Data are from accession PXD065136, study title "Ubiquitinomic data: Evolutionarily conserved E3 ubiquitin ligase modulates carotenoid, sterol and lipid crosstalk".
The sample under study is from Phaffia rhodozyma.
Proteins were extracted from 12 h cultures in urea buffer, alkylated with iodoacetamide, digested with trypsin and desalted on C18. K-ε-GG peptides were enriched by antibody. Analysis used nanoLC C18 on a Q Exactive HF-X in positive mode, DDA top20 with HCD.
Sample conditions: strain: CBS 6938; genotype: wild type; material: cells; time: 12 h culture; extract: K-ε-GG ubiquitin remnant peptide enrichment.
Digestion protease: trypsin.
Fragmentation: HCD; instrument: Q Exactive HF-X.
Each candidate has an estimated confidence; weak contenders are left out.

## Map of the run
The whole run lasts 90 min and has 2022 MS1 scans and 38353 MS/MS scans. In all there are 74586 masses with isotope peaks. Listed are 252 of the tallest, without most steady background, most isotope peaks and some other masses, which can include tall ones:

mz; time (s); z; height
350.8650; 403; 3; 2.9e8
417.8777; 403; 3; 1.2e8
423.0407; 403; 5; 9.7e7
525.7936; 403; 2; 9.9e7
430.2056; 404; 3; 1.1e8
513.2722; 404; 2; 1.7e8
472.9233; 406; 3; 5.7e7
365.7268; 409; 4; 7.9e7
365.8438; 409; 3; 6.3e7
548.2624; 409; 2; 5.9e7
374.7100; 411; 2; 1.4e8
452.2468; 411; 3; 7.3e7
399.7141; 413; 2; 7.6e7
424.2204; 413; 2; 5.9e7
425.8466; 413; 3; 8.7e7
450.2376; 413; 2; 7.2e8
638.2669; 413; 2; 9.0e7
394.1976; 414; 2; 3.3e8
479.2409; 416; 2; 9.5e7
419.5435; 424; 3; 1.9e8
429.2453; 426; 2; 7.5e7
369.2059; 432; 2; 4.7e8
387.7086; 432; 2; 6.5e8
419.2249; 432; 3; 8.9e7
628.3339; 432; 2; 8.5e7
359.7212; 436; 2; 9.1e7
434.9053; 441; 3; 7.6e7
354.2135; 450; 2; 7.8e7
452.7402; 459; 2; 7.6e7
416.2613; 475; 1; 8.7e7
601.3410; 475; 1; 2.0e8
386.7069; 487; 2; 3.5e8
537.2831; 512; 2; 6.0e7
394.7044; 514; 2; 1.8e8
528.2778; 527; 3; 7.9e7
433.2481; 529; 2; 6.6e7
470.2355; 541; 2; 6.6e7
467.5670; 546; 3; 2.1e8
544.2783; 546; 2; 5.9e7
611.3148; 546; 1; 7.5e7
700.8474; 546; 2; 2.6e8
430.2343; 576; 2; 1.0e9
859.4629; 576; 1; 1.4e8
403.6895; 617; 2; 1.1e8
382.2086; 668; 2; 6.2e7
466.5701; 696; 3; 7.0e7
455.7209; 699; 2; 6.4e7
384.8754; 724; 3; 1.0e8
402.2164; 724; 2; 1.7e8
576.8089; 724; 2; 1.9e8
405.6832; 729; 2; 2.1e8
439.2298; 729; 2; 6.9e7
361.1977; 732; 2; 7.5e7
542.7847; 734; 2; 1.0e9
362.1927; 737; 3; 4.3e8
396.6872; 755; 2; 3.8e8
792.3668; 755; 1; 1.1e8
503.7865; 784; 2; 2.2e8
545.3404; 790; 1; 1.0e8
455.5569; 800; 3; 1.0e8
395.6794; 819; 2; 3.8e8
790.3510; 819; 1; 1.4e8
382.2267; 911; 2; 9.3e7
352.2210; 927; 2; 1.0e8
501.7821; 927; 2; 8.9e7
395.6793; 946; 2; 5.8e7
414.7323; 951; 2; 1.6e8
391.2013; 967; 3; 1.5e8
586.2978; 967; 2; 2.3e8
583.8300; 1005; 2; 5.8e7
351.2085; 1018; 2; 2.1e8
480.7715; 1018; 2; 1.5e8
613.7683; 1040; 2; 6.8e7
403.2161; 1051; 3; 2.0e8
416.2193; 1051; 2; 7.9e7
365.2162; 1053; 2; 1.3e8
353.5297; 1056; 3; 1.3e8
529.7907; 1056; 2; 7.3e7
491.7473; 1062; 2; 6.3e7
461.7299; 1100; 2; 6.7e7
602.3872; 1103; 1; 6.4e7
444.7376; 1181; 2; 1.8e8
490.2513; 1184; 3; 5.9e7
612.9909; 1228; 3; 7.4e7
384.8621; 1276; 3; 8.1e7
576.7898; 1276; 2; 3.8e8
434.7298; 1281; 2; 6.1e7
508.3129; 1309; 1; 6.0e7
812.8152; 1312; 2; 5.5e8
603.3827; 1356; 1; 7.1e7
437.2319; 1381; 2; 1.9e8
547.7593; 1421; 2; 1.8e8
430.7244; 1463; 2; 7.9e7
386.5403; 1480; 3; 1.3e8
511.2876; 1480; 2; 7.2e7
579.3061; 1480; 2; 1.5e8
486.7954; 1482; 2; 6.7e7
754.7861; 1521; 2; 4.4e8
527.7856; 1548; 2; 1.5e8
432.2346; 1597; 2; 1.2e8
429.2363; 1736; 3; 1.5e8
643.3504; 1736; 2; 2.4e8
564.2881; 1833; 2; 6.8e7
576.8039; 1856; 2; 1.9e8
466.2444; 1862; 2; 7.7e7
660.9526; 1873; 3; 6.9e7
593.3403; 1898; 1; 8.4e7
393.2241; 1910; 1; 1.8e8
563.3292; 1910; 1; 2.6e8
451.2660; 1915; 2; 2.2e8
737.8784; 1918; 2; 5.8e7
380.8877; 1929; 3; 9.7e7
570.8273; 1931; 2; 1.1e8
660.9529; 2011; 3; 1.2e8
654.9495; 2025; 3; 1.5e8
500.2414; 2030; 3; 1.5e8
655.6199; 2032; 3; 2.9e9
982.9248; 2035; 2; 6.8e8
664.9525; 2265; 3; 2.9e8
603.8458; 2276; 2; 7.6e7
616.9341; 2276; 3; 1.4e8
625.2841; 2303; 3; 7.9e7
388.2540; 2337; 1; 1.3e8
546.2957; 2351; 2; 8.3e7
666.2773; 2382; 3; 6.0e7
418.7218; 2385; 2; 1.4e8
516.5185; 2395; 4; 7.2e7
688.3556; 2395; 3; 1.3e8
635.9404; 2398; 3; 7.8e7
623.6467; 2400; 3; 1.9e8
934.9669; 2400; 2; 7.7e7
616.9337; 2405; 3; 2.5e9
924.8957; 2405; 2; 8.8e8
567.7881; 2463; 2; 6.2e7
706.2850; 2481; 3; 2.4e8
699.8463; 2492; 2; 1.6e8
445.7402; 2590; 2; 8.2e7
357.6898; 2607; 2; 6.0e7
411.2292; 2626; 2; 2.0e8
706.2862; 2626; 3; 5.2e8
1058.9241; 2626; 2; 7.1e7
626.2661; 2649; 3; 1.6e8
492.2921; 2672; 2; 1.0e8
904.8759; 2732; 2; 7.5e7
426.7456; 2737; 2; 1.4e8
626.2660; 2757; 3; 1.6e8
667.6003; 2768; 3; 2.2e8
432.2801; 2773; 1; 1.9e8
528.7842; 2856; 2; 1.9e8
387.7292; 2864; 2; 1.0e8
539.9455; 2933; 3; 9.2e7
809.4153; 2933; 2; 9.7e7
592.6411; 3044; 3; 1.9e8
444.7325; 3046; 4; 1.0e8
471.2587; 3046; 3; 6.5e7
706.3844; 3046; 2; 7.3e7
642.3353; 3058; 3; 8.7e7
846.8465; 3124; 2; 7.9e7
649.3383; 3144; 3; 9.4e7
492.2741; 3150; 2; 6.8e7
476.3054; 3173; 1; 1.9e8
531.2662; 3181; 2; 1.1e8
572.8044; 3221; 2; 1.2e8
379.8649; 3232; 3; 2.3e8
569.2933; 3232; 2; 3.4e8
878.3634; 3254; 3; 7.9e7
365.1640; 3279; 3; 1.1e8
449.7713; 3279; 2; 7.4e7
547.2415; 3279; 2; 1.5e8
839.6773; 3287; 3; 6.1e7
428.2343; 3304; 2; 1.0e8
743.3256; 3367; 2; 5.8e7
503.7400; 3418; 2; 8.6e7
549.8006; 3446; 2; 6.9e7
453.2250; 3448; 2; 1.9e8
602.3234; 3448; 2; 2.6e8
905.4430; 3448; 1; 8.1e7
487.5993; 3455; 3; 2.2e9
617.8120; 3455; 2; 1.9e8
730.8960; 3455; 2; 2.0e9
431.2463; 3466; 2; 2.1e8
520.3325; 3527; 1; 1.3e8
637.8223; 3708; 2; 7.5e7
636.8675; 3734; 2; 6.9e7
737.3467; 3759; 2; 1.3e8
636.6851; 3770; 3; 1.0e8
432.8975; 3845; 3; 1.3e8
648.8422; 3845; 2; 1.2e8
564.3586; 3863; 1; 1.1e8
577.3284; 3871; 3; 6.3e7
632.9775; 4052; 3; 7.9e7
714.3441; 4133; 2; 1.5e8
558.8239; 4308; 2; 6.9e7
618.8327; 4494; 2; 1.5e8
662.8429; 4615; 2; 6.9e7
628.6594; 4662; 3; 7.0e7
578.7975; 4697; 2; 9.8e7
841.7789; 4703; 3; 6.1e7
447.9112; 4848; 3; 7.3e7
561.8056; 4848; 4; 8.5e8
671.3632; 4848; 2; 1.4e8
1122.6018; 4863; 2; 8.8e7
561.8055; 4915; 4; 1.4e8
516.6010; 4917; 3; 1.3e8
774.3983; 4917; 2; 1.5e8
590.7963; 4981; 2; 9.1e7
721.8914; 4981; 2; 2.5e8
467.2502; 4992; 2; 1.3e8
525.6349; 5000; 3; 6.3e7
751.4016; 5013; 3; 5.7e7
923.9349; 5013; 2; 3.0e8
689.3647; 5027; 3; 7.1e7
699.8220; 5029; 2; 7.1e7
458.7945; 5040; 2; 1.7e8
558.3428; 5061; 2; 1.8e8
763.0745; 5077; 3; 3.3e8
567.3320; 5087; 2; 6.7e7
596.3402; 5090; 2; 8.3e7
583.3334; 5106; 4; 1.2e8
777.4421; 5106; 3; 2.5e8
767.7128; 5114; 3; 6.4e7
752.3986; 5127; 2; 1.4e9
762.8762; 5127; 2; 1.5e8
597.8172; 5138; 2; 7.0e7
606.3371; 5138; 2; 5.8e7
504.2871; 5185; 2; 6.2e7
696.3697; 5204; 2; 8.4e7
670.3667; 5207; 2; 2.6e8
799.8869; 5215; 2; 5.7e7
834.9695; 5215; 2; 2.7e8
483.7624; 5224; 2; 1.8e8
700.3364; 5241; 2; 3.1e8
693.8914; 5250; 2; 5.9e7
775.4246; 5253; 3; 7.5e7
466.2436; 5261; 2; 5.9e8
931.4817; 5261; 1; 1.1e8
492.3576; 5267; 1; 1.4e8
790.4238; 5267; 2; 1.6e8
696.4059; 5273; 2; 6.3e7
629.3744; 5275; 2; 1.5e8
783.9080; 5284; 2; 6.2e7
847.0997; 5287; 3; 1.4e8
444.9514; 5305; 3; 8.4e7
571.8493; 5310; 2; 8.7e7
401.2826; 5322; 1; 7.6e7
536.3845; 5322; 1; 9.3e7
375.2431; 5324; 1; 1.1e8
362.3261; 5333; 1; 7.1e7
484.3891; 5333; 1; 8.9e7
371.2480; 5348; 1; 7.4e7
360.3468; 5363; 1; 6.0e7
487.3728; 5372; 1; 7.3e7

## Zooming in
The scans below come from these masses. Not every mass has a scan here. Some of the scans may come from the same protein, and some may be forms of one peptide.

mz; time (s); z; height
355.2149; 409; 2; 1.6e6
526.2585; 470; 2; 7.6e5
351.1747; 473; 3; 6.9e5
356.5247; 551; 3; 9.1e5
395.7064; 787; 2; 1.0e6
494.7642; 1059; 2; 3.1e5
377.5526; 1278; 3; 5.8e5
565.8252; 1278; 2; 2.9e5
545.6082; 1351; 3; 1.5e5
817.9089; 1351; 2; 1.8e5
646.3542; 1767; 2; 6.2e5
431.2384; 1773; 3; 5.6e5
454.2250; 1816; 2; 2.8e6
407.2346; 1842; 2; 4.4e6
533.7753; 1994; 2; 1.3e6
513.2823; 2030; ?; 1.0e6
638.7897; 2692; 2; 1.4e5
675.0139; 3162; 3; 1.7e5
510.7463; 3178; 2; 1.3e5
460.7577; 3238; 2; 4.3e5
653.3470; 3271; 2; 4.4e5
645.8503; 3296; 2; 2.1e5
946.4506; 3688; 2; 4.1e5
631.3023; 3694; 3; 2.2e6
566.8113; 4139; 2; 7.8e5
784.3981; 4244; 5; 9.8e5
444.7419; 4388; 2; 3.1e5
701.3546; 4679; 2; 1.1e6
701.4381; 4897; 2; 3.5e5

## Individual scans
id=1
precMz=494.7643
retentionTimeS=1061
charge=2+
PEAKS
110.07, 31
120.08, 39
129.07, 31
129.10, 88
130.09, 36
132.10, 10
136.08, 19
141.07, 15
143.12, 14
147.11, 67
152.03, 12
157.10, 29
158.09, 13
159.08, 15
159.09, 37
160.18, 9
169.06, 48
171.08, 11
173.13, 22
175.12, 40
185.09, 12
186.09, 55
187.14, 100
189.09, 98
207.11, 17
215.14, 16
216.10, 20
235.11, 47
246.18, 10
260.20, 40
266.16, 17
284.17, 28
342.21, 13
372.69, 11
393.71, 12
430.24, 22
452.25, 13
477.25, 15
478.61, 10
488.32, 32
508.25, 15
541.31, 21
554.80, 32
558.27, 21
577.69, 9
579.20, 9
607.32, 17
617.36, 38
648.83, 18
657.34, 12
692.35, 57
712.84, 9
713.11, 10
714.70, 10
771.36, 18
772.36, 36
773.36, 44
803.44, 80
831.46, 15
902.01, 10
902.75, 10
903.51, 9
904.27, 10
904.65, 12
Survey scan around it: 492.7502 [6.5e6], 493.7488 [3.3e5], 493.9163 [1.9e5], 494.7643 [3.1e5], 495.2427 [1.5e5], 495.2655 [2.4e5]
Explained peaks: 147.11: y1, 246.18: y2, 488.32: y3, 617.36: y4, 803.44: y5, 186.09: b2, 129.10: y1-H2O, 130.09: y1-NH3, 393.71: y5-NH3 2+, 169.06: b2-NH3, 158.09: a2, 558.27: int. WEK(gg), 657.34: int. WEK(gg)V, 159.09: imm. W
Match: GQWEK(gg)VK [probable]

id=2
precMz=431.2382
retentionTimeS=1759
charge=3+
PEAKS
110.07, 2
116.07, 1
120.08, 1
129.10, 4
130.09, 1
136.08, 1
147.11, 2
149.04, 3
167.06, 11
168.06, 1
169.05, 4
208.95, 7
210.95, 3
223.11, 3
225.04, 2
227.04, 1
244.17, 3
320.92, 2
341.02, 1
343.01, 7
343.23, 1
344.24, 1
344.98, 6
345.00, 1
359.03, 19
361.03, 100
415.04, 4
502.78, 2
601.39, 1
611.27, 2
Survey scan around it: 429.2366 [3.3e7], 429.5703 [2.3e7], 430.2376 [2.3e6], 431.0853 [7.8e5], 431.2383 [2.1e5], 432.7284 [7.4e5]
Explained peaks: 147.11: y1, 244.17: y2, 502.78: y9 2+, 129.10: y1-H2O, 130.09: y1-NH3, 110.07: imm. H
Match: STVPNHAIVEPK [probable]

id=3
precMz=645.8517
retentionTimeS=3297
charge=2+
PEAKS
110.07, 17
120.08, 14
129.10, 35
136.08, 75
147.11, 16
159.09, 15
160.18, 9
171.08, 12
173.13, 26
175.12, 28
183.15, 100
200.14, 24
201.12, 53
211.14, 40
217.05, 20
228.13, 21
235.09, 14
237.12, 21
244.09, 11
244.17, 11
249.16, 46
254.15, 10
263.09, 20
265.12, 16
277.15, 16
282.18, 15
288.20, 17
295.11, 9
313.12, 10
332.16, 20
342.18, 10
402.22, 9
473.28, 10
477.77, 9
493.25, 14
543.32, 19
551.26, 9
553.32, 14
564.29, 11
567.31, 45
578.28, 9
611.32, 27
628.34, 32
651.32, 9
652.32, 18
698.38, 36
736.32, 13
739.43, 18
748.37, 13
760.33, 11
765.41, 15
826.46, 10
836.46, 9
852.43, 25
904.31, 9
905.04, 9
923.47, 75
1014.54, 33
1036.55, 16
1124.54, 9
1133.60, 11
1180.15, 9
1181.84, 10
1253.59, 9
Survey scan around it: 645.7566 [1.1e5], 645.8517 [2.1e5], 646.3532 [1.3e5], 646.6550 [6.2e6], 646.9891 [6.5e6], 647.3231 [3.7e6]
Explained peaks: 147.11: y1, 551.26: y5, 652.32: y6, 852.43: y8, 923.47: y9, 1036.55: y10, 1133.60: y11, 567.31: y11 2+, 254.15: b3, 739.43: b8, 1014.54: b11, 748.37: y7-NH3, 129.10: a2, 282.18: int. PIA
Match: GVPIASLTTSSEK at M+1 [probable]

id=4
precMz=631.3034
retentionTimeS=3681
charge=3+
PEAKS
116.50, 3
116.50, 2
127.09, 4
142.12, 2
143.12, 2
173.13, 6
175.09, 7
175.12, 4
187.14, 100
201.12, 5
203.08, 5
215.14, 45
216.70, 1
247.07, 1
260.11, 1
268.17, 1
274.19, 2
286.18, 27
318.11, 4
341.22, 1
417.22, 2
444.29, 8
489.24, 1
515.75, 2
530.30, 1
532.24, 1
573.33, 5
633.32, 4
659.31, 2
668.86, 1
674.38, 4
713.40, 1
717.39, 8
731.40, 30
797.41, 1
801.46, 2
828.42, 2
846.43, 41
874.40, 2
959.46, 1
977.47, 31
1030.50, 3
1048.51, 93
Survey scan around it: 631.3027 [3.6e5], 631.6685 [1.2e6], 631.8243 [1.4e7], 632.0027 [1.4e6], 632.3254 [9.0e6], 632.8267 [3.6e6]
Explained peaks: 175.12: y1, 417.22: y3, 530.30: y4, 874.40: y7, 659.31: b6
Match: THSLYGPYVDNDLQNR [probable]

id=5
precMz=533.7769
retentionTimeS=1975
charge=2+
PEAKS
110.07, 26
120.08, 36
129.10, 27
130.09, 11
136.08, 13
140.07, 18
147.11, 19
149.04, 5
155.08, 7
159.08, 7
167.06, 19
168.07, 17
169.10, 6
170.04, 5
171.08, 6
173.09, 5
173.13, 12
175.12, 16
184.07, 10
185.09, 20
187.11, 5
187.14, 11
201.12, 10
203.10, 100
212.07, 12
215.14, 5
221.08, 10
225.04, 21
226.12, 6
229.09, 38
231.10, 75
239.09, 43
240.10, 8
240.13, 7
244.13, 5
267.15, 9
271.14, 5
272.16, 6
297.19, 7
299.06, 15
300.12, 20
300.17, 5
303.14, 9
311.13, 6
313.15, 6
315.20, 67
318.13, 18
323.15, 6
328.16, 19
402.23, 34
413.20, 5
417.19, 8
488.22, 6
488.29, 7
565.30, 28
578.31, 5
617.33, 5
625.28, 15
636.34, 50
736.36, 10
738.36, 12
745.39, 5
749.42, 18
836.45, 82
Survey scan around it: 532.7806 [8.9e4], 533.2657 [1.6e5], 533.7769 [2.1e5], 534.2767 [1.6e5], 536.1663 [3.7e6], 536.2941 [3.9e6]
Explained peaks: 147.11: y1, 315.20: y3, 402.23: y4, 565.30: y5, 636.34: y6, 749.42: y7, 836.45: y8, 231.10: b2, 318.13: b3, 129.10: y1-H2O, 130.09: y1-NH3, 201.12: y2-NH3, 297.19: y3-H2O, 300.12: b3-H2O, 413.20: b4-H2O, 203.10: a2, 169.10: int. PA, 185.09: int. SP, 272.16: int. SLA, 136.08: imm. Y
Match: TESLAYSPAK [secure]

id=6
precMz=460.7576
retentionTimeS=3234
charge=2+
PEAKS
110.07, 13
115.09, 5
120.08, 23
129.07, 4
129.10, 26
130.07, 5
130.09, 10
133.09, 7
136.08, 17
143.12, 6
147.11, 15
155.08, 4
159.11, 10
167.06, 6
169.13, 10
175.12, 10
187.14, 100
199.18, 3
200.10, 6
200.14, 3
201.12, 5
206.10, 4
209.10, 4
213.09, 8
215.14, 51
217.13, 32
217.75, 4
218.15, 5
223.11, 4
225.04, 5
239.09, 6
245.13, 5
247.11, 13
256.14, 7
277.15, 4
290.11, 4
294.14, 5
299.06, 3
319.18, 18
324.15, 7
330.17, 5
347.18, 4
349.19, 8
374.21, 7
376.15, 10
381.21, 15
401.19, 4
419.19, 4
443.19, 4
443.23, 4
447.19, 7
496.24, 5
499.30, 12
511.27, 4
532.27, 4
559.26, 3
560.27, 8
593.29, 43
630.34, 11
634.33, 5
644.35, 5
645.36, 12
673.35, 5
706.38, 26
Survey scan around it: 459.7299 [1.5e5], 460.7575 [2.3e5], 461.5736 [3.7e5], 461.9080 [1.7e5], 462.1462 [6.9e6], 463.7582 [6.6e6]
Explained peaks: 147.11: y1, 218.15: y2, 381.21: y3, 496.24: y4, 593.29: y5, 706.38: y6, 215.14: b2, 129.10: y1-H2O, 130.09: y1-NH3, 200.14: y2-H2O, 201.12: y2-NH3, 187.14: a2, 213.09: int. PD, 376.15: int. PDY, 447.19: int. PDYA, 136.08: imm. Y
Match: TLLPDYAK [secure]

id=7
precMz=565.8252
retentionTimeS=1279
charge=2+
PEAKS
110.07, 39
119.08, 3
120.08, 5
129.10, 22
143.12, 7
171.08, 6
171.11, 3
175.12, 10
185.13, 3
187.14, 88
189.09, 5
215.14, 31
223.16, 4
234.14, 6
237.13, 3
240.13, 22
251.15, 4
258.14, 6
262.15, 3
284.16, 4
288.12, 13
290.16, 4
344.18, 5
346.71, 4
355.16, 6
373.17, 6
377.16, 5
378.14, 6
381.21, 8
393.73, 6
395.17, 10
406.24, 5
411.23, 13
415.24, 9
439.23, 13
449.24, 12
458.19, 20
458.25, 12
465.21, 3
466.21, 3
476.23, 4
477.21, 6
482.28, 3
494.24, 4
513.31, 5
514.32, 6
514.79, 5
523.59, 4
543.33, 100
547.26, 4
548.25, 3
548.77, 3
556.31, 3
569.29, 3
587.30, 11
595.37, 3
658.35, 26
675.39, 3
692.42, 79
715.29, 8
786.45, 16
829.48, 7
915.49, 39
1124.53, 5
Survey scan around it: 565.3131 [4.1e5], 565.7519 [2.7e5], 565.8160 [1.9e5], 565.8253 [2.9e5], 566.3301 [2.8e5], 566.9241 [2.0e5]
Explained peaks: 175.12: y1, 482.28: y4, 595.37: y5, 692.42: y6, 346.71: y6 2+, 829.48: y7, 415.24: y7 2+, 189.09: b2, 439.23: b4, 675.39: y6-NH3, 171.08: b2-H2O, 284.16: b3-H2O, 411.23: a4, 110.07: imm. H
Match: STLHPILHGR [secure]

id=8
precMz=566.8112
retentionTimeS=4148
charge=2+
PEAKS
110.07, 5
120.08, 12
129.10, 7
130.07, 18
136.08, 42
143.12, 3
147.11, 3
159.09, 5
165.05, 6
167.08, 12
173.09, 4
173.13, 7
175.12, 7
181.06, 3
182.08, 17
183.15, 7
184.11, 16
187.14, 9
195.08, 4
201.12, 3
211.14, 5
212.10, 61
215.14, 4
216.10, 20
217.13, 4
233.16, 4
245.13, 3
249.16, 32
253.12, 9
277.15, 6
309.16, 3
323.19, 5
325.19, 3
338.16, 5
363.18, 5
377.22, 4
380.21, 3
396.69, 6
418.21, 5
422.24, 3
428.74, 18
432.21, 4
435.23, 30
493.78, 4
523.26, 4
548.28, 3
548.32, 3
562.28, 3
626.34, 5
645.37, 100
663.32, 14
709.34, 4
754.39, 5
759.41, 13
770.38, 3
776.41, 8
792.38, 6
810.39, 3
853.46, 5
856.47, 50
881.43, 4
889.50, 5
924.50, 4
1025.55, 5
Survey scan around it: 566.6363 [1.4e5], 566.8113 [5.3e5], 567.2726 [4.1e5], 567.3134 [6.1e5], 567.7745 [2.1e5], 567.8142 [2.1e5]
Explained peaks: 175.12: y1, 435.23: y3, 548.32: y4, 645.37: y5, 323.19: y5 2+, 759.41: y6, 380.21: y6 2+, 856.47: y7, 428.74: y7 2+, 277.15: b2, 418.21: y3-NH3, 249.16: a2, 183.15: int. LP-CO, 184.11: int. PN-CO, 211.14: int. LP, 212.10: int. PN, 309.16: int. PNP, 325.19: int. LPN, 422.24: int. LPNP, 136.08: imm. Y
Match: YLPNPIPYR [probable]

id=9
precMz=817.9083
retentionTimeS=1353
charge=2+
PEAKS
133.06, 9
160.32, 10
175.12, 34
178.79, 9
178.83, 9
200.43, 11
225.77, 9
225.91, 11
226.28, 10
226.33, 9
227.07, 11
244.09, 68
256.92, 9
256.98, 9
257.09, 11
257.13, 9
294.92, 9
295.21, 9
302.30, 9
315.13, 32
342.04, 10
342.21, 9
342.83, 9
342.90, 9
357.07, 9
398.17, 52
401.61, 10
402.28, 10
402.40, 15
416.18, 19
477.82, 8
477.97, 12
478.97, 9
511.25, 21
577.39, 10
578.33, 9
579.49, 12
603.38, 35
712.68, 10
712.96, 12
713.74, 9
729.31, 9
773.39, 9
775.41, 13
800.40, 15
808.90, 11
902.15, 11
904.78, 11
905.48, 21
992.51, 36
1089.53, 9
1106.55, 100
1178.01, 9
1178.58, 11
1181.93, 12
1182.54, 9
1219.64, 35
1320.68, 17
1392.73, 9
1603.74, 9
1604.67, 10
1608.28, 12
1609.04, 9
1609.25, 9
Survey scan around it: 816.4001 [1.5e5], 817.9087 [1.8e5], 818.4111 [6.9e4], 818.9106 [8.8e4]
Explained peaks: 175.12: y1, 905.48: y8, 992.51: y9, 1106.55: y10, 1219.64: y11, 1320.68: y12, 244.09: b2, 315.13: b3, 416.18: b4, 1089.53: y10-NH3, 227.07: b2-NH3, 398.17: b4-H2O, 511.25: b5-H2O, 808.90: p-H2O 2+
Match: DQATINSSGSK(gg)SGLR [secure]

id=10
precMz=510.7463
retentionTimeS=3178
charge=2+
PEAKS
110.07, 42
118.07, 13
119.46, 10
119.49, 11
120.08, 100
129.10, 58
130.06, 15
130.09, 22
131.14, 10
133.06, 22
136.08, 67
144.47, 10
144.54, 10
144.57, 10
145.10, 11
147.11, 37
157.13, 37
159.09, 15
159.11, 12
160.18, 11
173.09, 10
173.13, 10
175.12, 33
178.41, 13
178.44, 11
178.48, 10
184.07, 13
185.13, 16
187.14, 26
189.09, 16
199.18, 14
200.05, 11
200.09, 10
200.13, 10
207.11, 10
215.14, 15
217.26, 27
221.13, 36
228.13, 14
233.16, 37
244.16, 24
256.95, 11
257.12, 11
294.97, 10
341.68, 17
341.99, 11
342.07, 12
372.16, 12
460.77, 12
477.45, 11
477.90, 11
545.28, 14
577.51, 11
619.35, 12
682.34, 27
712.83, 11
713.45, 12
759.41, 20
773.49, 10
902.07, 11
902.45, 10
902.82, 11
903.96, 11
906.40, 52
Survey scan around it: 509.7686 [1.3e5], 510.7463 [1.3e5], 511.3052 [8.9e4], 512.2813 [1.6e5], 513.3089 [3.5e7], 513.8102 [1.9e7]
Explained peaks: -
Match: unknown

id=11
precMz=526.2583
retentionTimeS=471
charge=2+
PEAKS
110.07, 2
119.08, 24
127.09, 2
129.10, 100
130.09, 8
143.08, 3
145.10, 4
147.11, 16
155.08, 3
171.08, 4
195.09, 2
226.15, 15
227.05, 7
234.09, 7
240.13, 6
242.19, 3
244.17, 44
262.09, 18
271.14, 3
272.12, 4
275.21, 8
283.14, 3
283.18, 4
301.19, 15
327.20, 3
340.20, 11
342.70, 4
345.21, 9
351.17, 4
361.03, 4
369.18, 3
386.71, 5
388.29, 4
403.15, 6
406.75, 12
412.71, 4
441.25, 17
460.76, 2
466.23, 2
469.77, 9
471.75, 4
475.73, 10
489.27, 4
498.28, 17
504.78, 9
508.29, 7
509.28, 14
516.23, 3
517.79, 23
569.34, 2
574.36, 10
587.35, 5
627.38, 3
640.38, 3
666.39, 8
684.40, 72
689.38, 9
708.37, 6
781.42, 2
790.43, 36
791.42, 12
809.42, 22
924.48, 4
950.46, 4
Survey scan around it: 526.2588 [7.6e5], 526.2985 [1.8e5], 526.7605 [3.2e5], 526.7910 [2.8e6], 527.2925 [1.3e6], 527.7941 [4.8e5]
Explained peaks: 147.11: y1, 275.21: y2, 388.29: y3, 574.36: y5, 689.38: y6, 790.43: y7, 950.46: y8, 475.73: y8 2+, 262.09: b2, 129.10: y1-H2O, 130.09: y1-NH3, 386.71: y7-H2O 2+, 234.09: a2
Match: TC(cam)TDGEIKK [secure]

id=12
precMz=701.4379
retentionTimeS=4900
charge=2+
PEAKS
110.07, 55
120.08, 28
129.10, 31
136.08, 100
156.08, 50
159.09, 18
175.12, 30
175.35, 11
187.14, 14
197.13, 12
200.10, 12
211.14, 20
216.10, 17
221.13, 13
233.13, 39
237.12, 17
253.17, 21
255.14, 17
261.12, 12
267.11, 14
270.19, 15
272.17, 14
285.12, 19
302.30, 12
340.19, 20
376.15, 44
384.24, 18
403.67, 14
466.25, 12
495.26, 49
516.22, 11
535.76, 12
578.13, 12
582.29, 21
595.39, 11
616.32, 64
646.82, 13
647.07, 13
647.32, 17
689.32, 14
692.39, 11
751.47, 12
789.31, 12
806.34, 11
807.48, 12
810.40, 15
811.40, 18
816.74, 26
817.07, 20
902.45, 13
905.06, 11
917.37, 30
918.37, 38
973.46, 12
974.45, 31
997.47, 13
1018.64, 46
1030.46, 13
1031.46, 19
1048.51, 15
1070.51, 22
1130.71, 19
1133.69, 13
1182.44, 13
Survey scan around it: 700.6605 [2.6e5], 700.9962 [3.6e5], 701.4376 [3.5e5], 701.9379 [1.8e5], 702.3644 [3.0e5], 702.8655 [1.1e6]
Explained peaks: 175.12: y1, 272.17: y2, 595.39: y5, 1018.64: y9, 270.19: b2, 384.24: b3, 807.48: b7, 1130.71: b10, 255.14: y2-NH3, 253.17: b2-NH3
Match: IRNPVNLPLLPR [probable]

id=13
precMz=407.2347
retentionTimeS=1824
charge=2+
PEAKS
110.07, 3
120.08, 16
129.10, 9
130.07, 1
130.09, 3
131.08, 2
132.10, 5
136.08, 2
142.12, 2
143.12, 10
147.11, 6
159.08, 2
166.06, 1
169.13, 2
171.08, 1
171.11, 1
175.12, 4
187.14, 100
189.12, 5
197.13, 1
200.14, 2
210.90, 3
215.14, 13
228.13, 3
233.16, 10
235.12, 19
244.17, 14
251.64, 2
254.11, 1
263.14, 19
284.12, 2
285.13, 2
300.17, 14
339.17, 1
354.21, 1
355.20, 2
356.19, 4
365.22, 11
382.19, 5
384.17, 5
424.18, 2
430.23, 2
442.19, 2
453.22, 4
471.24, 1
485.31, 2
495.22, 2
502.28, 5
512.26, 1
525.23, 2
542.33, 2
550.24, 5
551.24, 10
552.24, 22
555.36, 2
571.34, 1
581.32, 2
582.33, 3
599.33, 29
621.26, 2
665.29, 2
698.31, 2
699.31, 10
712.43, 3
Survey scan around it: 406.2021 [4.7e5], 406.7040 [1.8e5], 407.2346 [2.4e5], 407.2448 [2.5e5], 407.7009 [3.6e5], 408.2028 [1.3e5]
Explained peaks: 147.11: y1, 365.22: y3, 502.28: y4, 251.64: y4 2+, 599.33: y5, 300.17: y5 2+, 215.14: b2, 129.10: y1-H2O, 130.09: y1-NH3, 200.14: y2-H2O, 197.13: b2-H2O, 187.14: a2, 235.12: int. PH, 285.13: int. HF, 382.19: int. PHF, 453.22: int. PHFA, 110.07: imm. H, 120.08: imm. F
Match: TLPHFAK [probable]

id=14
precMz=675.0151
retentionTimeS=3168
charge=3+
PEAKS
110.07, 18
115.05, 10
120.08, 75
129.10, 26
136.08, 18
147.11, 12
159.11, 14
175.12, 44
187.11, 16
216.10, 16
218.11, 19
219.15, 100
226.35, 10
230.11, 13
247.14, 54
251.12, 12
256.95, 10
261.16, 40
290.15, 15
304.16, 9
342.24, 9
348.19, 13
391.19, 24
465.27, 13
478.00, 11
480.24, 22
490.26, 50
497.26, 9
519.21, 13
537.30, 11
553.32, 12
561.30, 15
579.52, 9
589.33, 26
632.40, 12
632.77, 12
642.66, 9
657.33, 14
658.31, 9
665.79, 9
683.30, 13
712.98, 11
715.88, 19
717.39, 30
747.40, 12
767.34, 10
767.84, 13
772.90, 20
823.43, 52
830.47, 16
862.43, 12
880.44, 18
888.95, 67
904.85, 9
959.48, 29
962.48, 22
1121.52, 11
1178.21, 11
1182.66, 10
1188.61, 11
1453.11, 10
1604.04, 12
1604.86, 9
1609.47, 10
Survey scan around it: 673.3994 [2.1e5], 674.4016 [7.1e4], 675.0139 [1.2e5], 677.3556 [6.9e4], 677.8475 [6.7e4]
Explained peaks: 175.12: y1, 304.16: y2, 391.19: y3, 490.26: y4, 589.33: y5, 717.39: y6, 830.47: y7, 537.30: y9 2+, 1188.61: y10, 715.88: y11 2+, 772.90: y12 2+, 823.43: y13 2+, 888.95: y14 2+, 962.48: y15 2+, 247.14: b2, 880.44: y14-NH3 2+, 219.15: a2, 159.11: int. VS-CO, 187.11: int. VS, 216.10: int. TN, 120.08: imm. F
Match: VFMTNK(gg)DDKLQVVSER [secure]

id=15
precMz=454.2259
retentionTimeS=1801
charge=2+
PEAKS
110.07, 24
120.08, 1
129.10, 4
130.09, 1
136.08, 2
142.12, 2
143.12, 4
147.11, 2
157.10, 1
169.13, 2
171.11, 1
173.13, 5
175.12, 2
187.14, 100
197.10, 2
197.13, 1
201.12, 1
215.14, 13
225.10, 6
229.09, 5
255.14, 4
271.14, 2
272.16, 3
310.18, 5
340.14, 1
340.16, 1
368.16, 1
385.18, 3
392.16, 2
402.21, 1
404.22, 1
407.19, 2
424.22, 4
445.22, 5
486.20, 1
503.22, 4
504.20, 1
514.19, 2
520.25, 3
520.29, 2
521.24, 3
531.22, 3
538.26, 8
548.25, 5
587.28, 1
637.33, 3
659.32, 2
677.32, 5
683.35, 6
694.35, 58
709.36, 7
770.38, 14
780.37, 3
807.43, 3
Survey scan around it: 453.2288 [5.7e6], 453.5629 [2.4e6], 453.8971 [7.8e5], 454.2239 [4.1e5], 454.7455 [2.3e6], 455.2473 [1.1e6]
Explained peaks: 175.12: y1, 520.29: y4, 683.35: y5, 770.38: y6, 225.10: b2, 255.14: y2-NH3, 402.21: y3-NH3, 197.10: a2, 445.22: p-H2O 2+, 110.07: imm. H, 120.08: imm. F, 136.08: imm. Y
Match: HSYTFPR [secure]
Further peaks fit a co-eluting peptide: TLGVNNYK (2+), giving 147.11: y1, 215.14: b2, 272.16: b3, 310.18: y2, 424.22: y3, 538.26: y4, 637.33: y5, 694.35: y6, 807.43: y7

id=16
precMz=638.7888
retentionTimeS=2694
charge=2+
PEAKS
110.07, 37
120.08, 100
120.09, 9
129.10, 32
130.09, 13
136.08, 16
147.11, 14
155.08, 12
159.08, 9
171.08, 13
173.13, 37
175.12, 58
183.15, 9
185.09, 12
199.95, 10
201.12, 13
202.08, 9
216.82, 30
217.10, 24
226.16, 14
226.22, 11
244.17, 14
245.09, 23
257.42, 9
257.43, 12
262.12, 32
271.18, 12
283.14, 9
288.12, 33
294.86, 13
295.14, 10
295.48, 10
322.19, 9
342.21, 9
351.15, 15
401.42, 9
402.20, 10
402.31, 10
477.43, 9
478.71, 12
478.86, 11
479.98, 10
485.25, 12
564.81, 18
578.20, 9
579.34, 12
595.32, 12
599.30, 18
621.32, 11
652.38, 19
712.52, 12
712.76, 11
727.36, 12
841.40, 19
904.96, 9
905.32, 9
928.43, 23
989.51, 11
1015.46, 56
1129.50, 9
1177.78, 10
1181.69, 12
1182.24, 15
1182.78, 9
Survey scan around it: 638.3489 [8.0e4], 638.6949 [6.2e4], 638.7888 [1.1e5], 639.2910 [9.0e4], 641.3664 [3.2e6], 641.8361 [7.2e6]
Explained peaks: 175.12: y1, 322.19: y2, 485.25: y3, 599.30: y4, 727.36: y5, 841.40: y6, 928.43: y7, 1015.46: y8, 1129.50: y9, 262.12: b2, 245.09: b2-NH3, 120.08: imm. F, 136.08: imm. Y
Match: FNSSNQNYFR [secure]

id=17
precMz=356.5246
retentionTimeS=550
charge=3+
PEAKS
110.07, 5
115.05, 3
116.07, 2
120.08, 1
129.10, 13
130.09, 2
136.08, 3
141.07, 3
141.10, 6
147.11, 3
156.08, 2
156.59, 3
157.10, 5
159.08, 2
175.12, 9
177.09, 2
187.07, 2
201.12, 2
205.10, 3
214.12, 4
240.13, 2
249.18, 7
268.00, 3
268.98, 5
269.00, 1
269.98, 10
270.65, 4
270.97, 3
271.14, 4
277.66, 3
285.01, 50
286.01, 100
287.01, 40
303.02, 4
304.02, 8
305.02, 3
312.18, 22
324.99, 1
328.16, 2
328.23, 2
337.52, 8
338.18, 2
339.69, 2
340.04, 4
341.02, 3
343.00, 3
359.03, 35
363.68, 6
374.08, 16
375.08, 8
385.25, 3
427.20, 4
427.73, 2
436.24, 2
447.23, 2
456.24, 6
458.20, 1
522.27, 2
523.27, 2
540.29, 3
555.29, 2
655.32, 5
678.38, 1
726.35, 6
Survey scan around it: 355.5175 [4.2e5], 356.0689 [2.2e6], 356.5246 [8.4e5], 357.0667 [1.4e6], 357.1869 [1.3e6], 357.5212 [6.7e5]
Explained peaks: 175.12: y1, 312.18: y2, 156.59: y2 2+, 427.20: y3, 540.29: y4, 270.65: y4 2+, 655.32: y5, 328.16: y5 2+, 726.35: y6, 363.68: y6 2+, 447.23: b7 2+, 205.10: y3-H2O 2+, 522.27: y4-H2O, 523.27: y4-NH3, 385.25: a3, 110.07: imm. H
Match: VK(gg)ADLDHR [secure]

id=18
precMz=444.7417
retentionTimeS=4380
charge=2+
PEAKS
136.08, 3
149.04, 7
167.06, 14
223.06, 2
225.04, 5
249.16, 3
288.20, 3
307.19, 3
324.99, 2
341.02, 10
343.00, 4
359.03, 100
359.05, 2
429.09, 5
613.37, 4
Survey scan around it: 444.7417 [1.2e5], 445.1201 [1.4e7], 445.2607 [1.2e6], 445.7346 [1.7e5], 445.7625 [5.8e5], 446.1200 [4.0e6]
Explained peaks: -
Match: unknown

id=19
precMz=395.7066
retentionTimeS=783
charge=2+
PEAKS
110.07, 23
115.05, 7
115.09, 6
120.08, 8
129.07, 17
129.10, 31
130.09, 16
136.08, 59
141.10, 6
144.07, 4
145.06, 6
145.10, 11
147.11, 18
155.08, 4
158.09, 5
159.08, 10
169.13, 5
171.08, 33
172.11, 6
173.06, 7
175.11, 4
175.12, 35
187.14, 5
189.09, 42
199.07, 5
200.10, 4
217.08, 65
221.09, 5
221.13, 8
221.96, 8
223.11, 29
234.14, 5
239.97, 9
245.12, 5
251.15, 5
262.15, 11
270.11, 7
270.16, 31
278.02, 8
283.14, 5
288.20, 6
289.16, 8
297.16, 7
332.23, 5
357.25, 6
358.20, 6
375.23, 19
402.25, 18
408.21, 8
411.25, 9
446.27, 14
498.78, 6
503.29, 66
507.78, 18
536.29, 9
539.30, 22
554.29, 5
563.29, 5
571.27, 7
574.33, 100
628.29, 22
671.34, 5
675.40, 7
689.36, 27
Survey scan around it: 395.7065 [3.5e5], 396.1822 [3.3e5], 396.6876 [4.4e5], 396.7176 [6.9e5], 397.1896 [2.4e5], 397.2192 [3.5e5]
Explained peaks: 175.12: y1, 262.15: y2, 375.23: y3, 446.27: y4, 503.29: y5, 574.33: y6, 689.36: y7, 217.08: b2, 158.09: y1-NH3, 245.12: y2-NH3, 671.34: y7-H2O, 199.07: b2-H2O, 270.11: b3-H2O, 189.09: a2, 129.07: int. AG, 200.10: int. AGA
Match: TDAGALSR [secure]

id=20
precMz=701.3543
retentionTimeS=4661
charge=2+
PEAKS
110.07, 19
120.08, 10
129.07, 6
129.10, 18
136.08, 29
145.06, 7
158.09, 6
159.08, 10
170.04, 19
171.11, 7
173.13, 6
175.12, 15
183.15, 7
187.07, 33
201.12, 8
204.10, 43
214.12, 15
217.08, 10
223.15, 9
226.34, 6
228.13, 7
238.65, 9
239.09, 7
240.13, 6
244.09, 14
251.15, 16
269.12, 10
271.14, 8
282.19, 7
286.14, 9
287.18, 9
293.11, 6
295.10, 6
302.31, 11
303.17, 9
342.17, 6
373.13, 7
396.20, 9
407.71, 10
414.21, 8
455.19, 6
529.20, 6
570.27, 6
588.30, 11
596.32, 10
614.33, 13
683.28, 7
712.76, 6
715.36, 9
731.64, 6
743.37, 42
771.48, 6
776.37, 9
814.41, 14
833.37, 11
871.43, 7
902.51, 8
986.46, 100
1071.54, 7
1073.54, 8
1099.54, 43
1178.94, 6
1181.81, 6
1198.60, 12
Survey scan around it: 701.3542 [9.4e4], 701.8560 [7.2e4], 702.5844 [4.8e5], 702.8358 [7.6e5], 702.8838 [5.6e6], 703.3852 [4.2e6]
Explained peaks: -
Match: none found

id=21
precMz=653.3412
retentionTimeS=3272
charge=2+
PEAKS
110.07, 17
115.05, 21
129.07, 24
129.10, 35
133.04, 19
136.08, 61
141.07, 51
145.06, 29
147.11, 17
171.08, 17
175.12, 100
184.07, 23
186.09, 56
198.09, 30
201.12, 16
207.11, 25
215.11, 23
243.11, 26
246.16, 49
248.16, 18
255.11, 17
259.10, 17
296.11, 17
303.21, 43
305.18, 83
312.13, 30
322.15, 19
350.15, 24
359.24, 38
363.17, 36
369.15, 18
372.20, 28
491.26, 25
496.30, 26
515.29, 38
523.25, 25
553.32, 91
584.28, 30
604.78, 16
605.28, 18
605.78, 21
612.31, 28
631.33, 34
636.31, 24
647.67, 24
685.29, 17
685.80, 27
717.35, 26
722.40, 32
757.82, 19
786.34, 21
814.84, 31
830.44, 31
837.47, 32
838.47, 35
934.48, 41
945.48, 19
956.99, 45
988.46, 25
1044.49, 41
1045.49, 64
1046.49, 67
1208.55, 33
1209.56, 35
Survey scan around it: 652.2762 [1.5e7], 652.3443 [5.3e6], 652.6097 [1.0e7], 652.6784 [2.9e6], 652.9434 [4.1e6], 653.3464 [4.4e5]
Explained peaks: 175.12: y1, 303.21: y2, 515.29: y4, 717.35: y6, 830.44: y7, 363.17: b3, 612.31: y5-H2O, 207.11: a2
Match: SFQILSDPDKR [favoured]

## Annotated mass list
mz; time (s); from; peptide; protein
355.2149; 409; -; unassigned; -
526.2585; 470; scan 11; TC(cam)TDGEIKK; Molecular chaperone (DnaJ superfamily) (A0A0F7SJW8)
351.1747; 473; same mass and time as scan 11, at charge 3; TC(cam)TDGEIKK; Molecular chaperone (DnaJ superfamily) (A0A0F7SJW8)
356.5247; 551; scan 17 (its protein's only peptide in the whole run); VK(gg)ADLDHR; glutathione-specific gamma-glutamylcyclotransferase (A0A0F7STG5) (rests on one peptide)
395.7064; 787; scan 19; TDAGALSR; DNA-directed RNA polymerase (A0A0F7SNT0)
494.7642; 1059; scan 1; GQWEK(gg)VK; DNA-directed RNA polymerase (A0A0F7SNT0)
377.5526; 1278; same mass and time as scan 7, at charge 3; STLHPILHGR; Protein transporter (A0A0F7SP10)
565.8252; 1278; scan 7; STLHPILHGR; Protein transporter (A0A0F7SP10)
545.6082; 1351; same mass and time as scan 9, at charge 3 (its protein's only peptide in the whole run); DQATINSSGSK(gg)SGLR; Uncharacterized protein (A0A0F7SEV5) (rests on one peptide)
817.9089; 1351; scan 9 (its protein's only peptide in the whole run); DQATINSSGSK(gg)SGLR; Uncharacterized protein (A0A0F7SEV5) (rests on one peptide)
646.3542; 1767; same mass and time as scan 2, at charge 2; STVPNHAIVEPK; DNA-directed RNA polymerase (A0A0F7SNT0)
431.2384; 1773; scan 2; STVPNHAIVEPK; DNA-directed RNA polymerase (A0A0F7SNT0)
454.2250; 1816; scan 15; HSYTFPR; Lectin VIP36, involved in the transport of glycoproteins carrying high mannose-type glycans (A0A0F7SU15)
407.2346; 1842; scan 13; TLPHFAK; DNA-directed RNA polymerase (A0A0F7SNT0)
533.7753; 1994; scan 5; TESLAYSPAK; DNA-directed RNA polymerase (A0A0F7SNT0)
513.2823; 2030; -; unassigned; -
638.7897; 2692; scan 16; FNSSNQNYFR; Protein transporter (A0A0F7SP10)
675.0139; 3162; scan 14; VFMTNK(gg)DDKLQVVSER; DNA-directed RNA polymerase (A0A0F7SNT0)
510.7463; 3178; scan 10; unassigned; -
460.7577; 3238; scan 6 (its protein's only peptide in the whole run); TLLPDYAK; Endonuclease/exonuclease/phosphatase (A0A0F7STJ5) (rests on one peptide)
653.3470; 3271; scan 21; SFQILSDPDKR (uncertain); Molecular chaperone (DnaJ superfamily) (A0A0F7SJW8), if the peptide is right
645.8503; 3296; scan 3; GVPIASLTTSSEK at M+1; -
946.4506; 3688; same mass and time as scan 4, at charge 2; THSLYGPYVDNDLQNR; Lectin VIP36, involved in the transport of glycoproteins carrying high mannose-type glycans (A0A0F7SU15)
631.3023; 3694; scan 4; THSLYGPYVDNDLQNR; Lectin VIP36, involved in the transport of glycoproteins carrying high mannose-type glycans (A0A0F7SU15)
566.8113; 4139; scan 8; YLPNPIPYR; DNA-directed RNA polymerase (A0A0F7SNT0)
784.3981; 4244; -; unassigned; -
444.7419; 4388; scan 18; unassigned; -
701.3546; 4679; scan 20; unassigned; -
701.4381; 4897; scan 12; IRNPVNLPLLPR; DNA-directed RNA polymerase (A0A0F7SNT0)

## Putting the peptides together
- Scans 1, 2, 5, 8, 12, 13, 14 and 19: 8 peptides of DNA-directed RNA polymerase (A0A0F7SNT0, Phaffia rhodozyma). These scans cover residues 297-303, 798-820, 910-917, 1269-1277, 1282-1305 and 1312-1321 of its 1368 residues.
- Scans 4 and 15: 2 peptides of Lectin VIP36, involved in the transport of glycoproteins carrying high mannose-type glycans (A0A0F7SU15, Phaffia rhodozyma). These scans cover residues 44-59 and 155-161 of its 329 residues.
- Scans 7 and 16: 2 peptides of Protein transporter (A0A0F7SP10, Phaffia rhodozyma). These scans cover residues 260-269 and 758-767 of its 986 residues.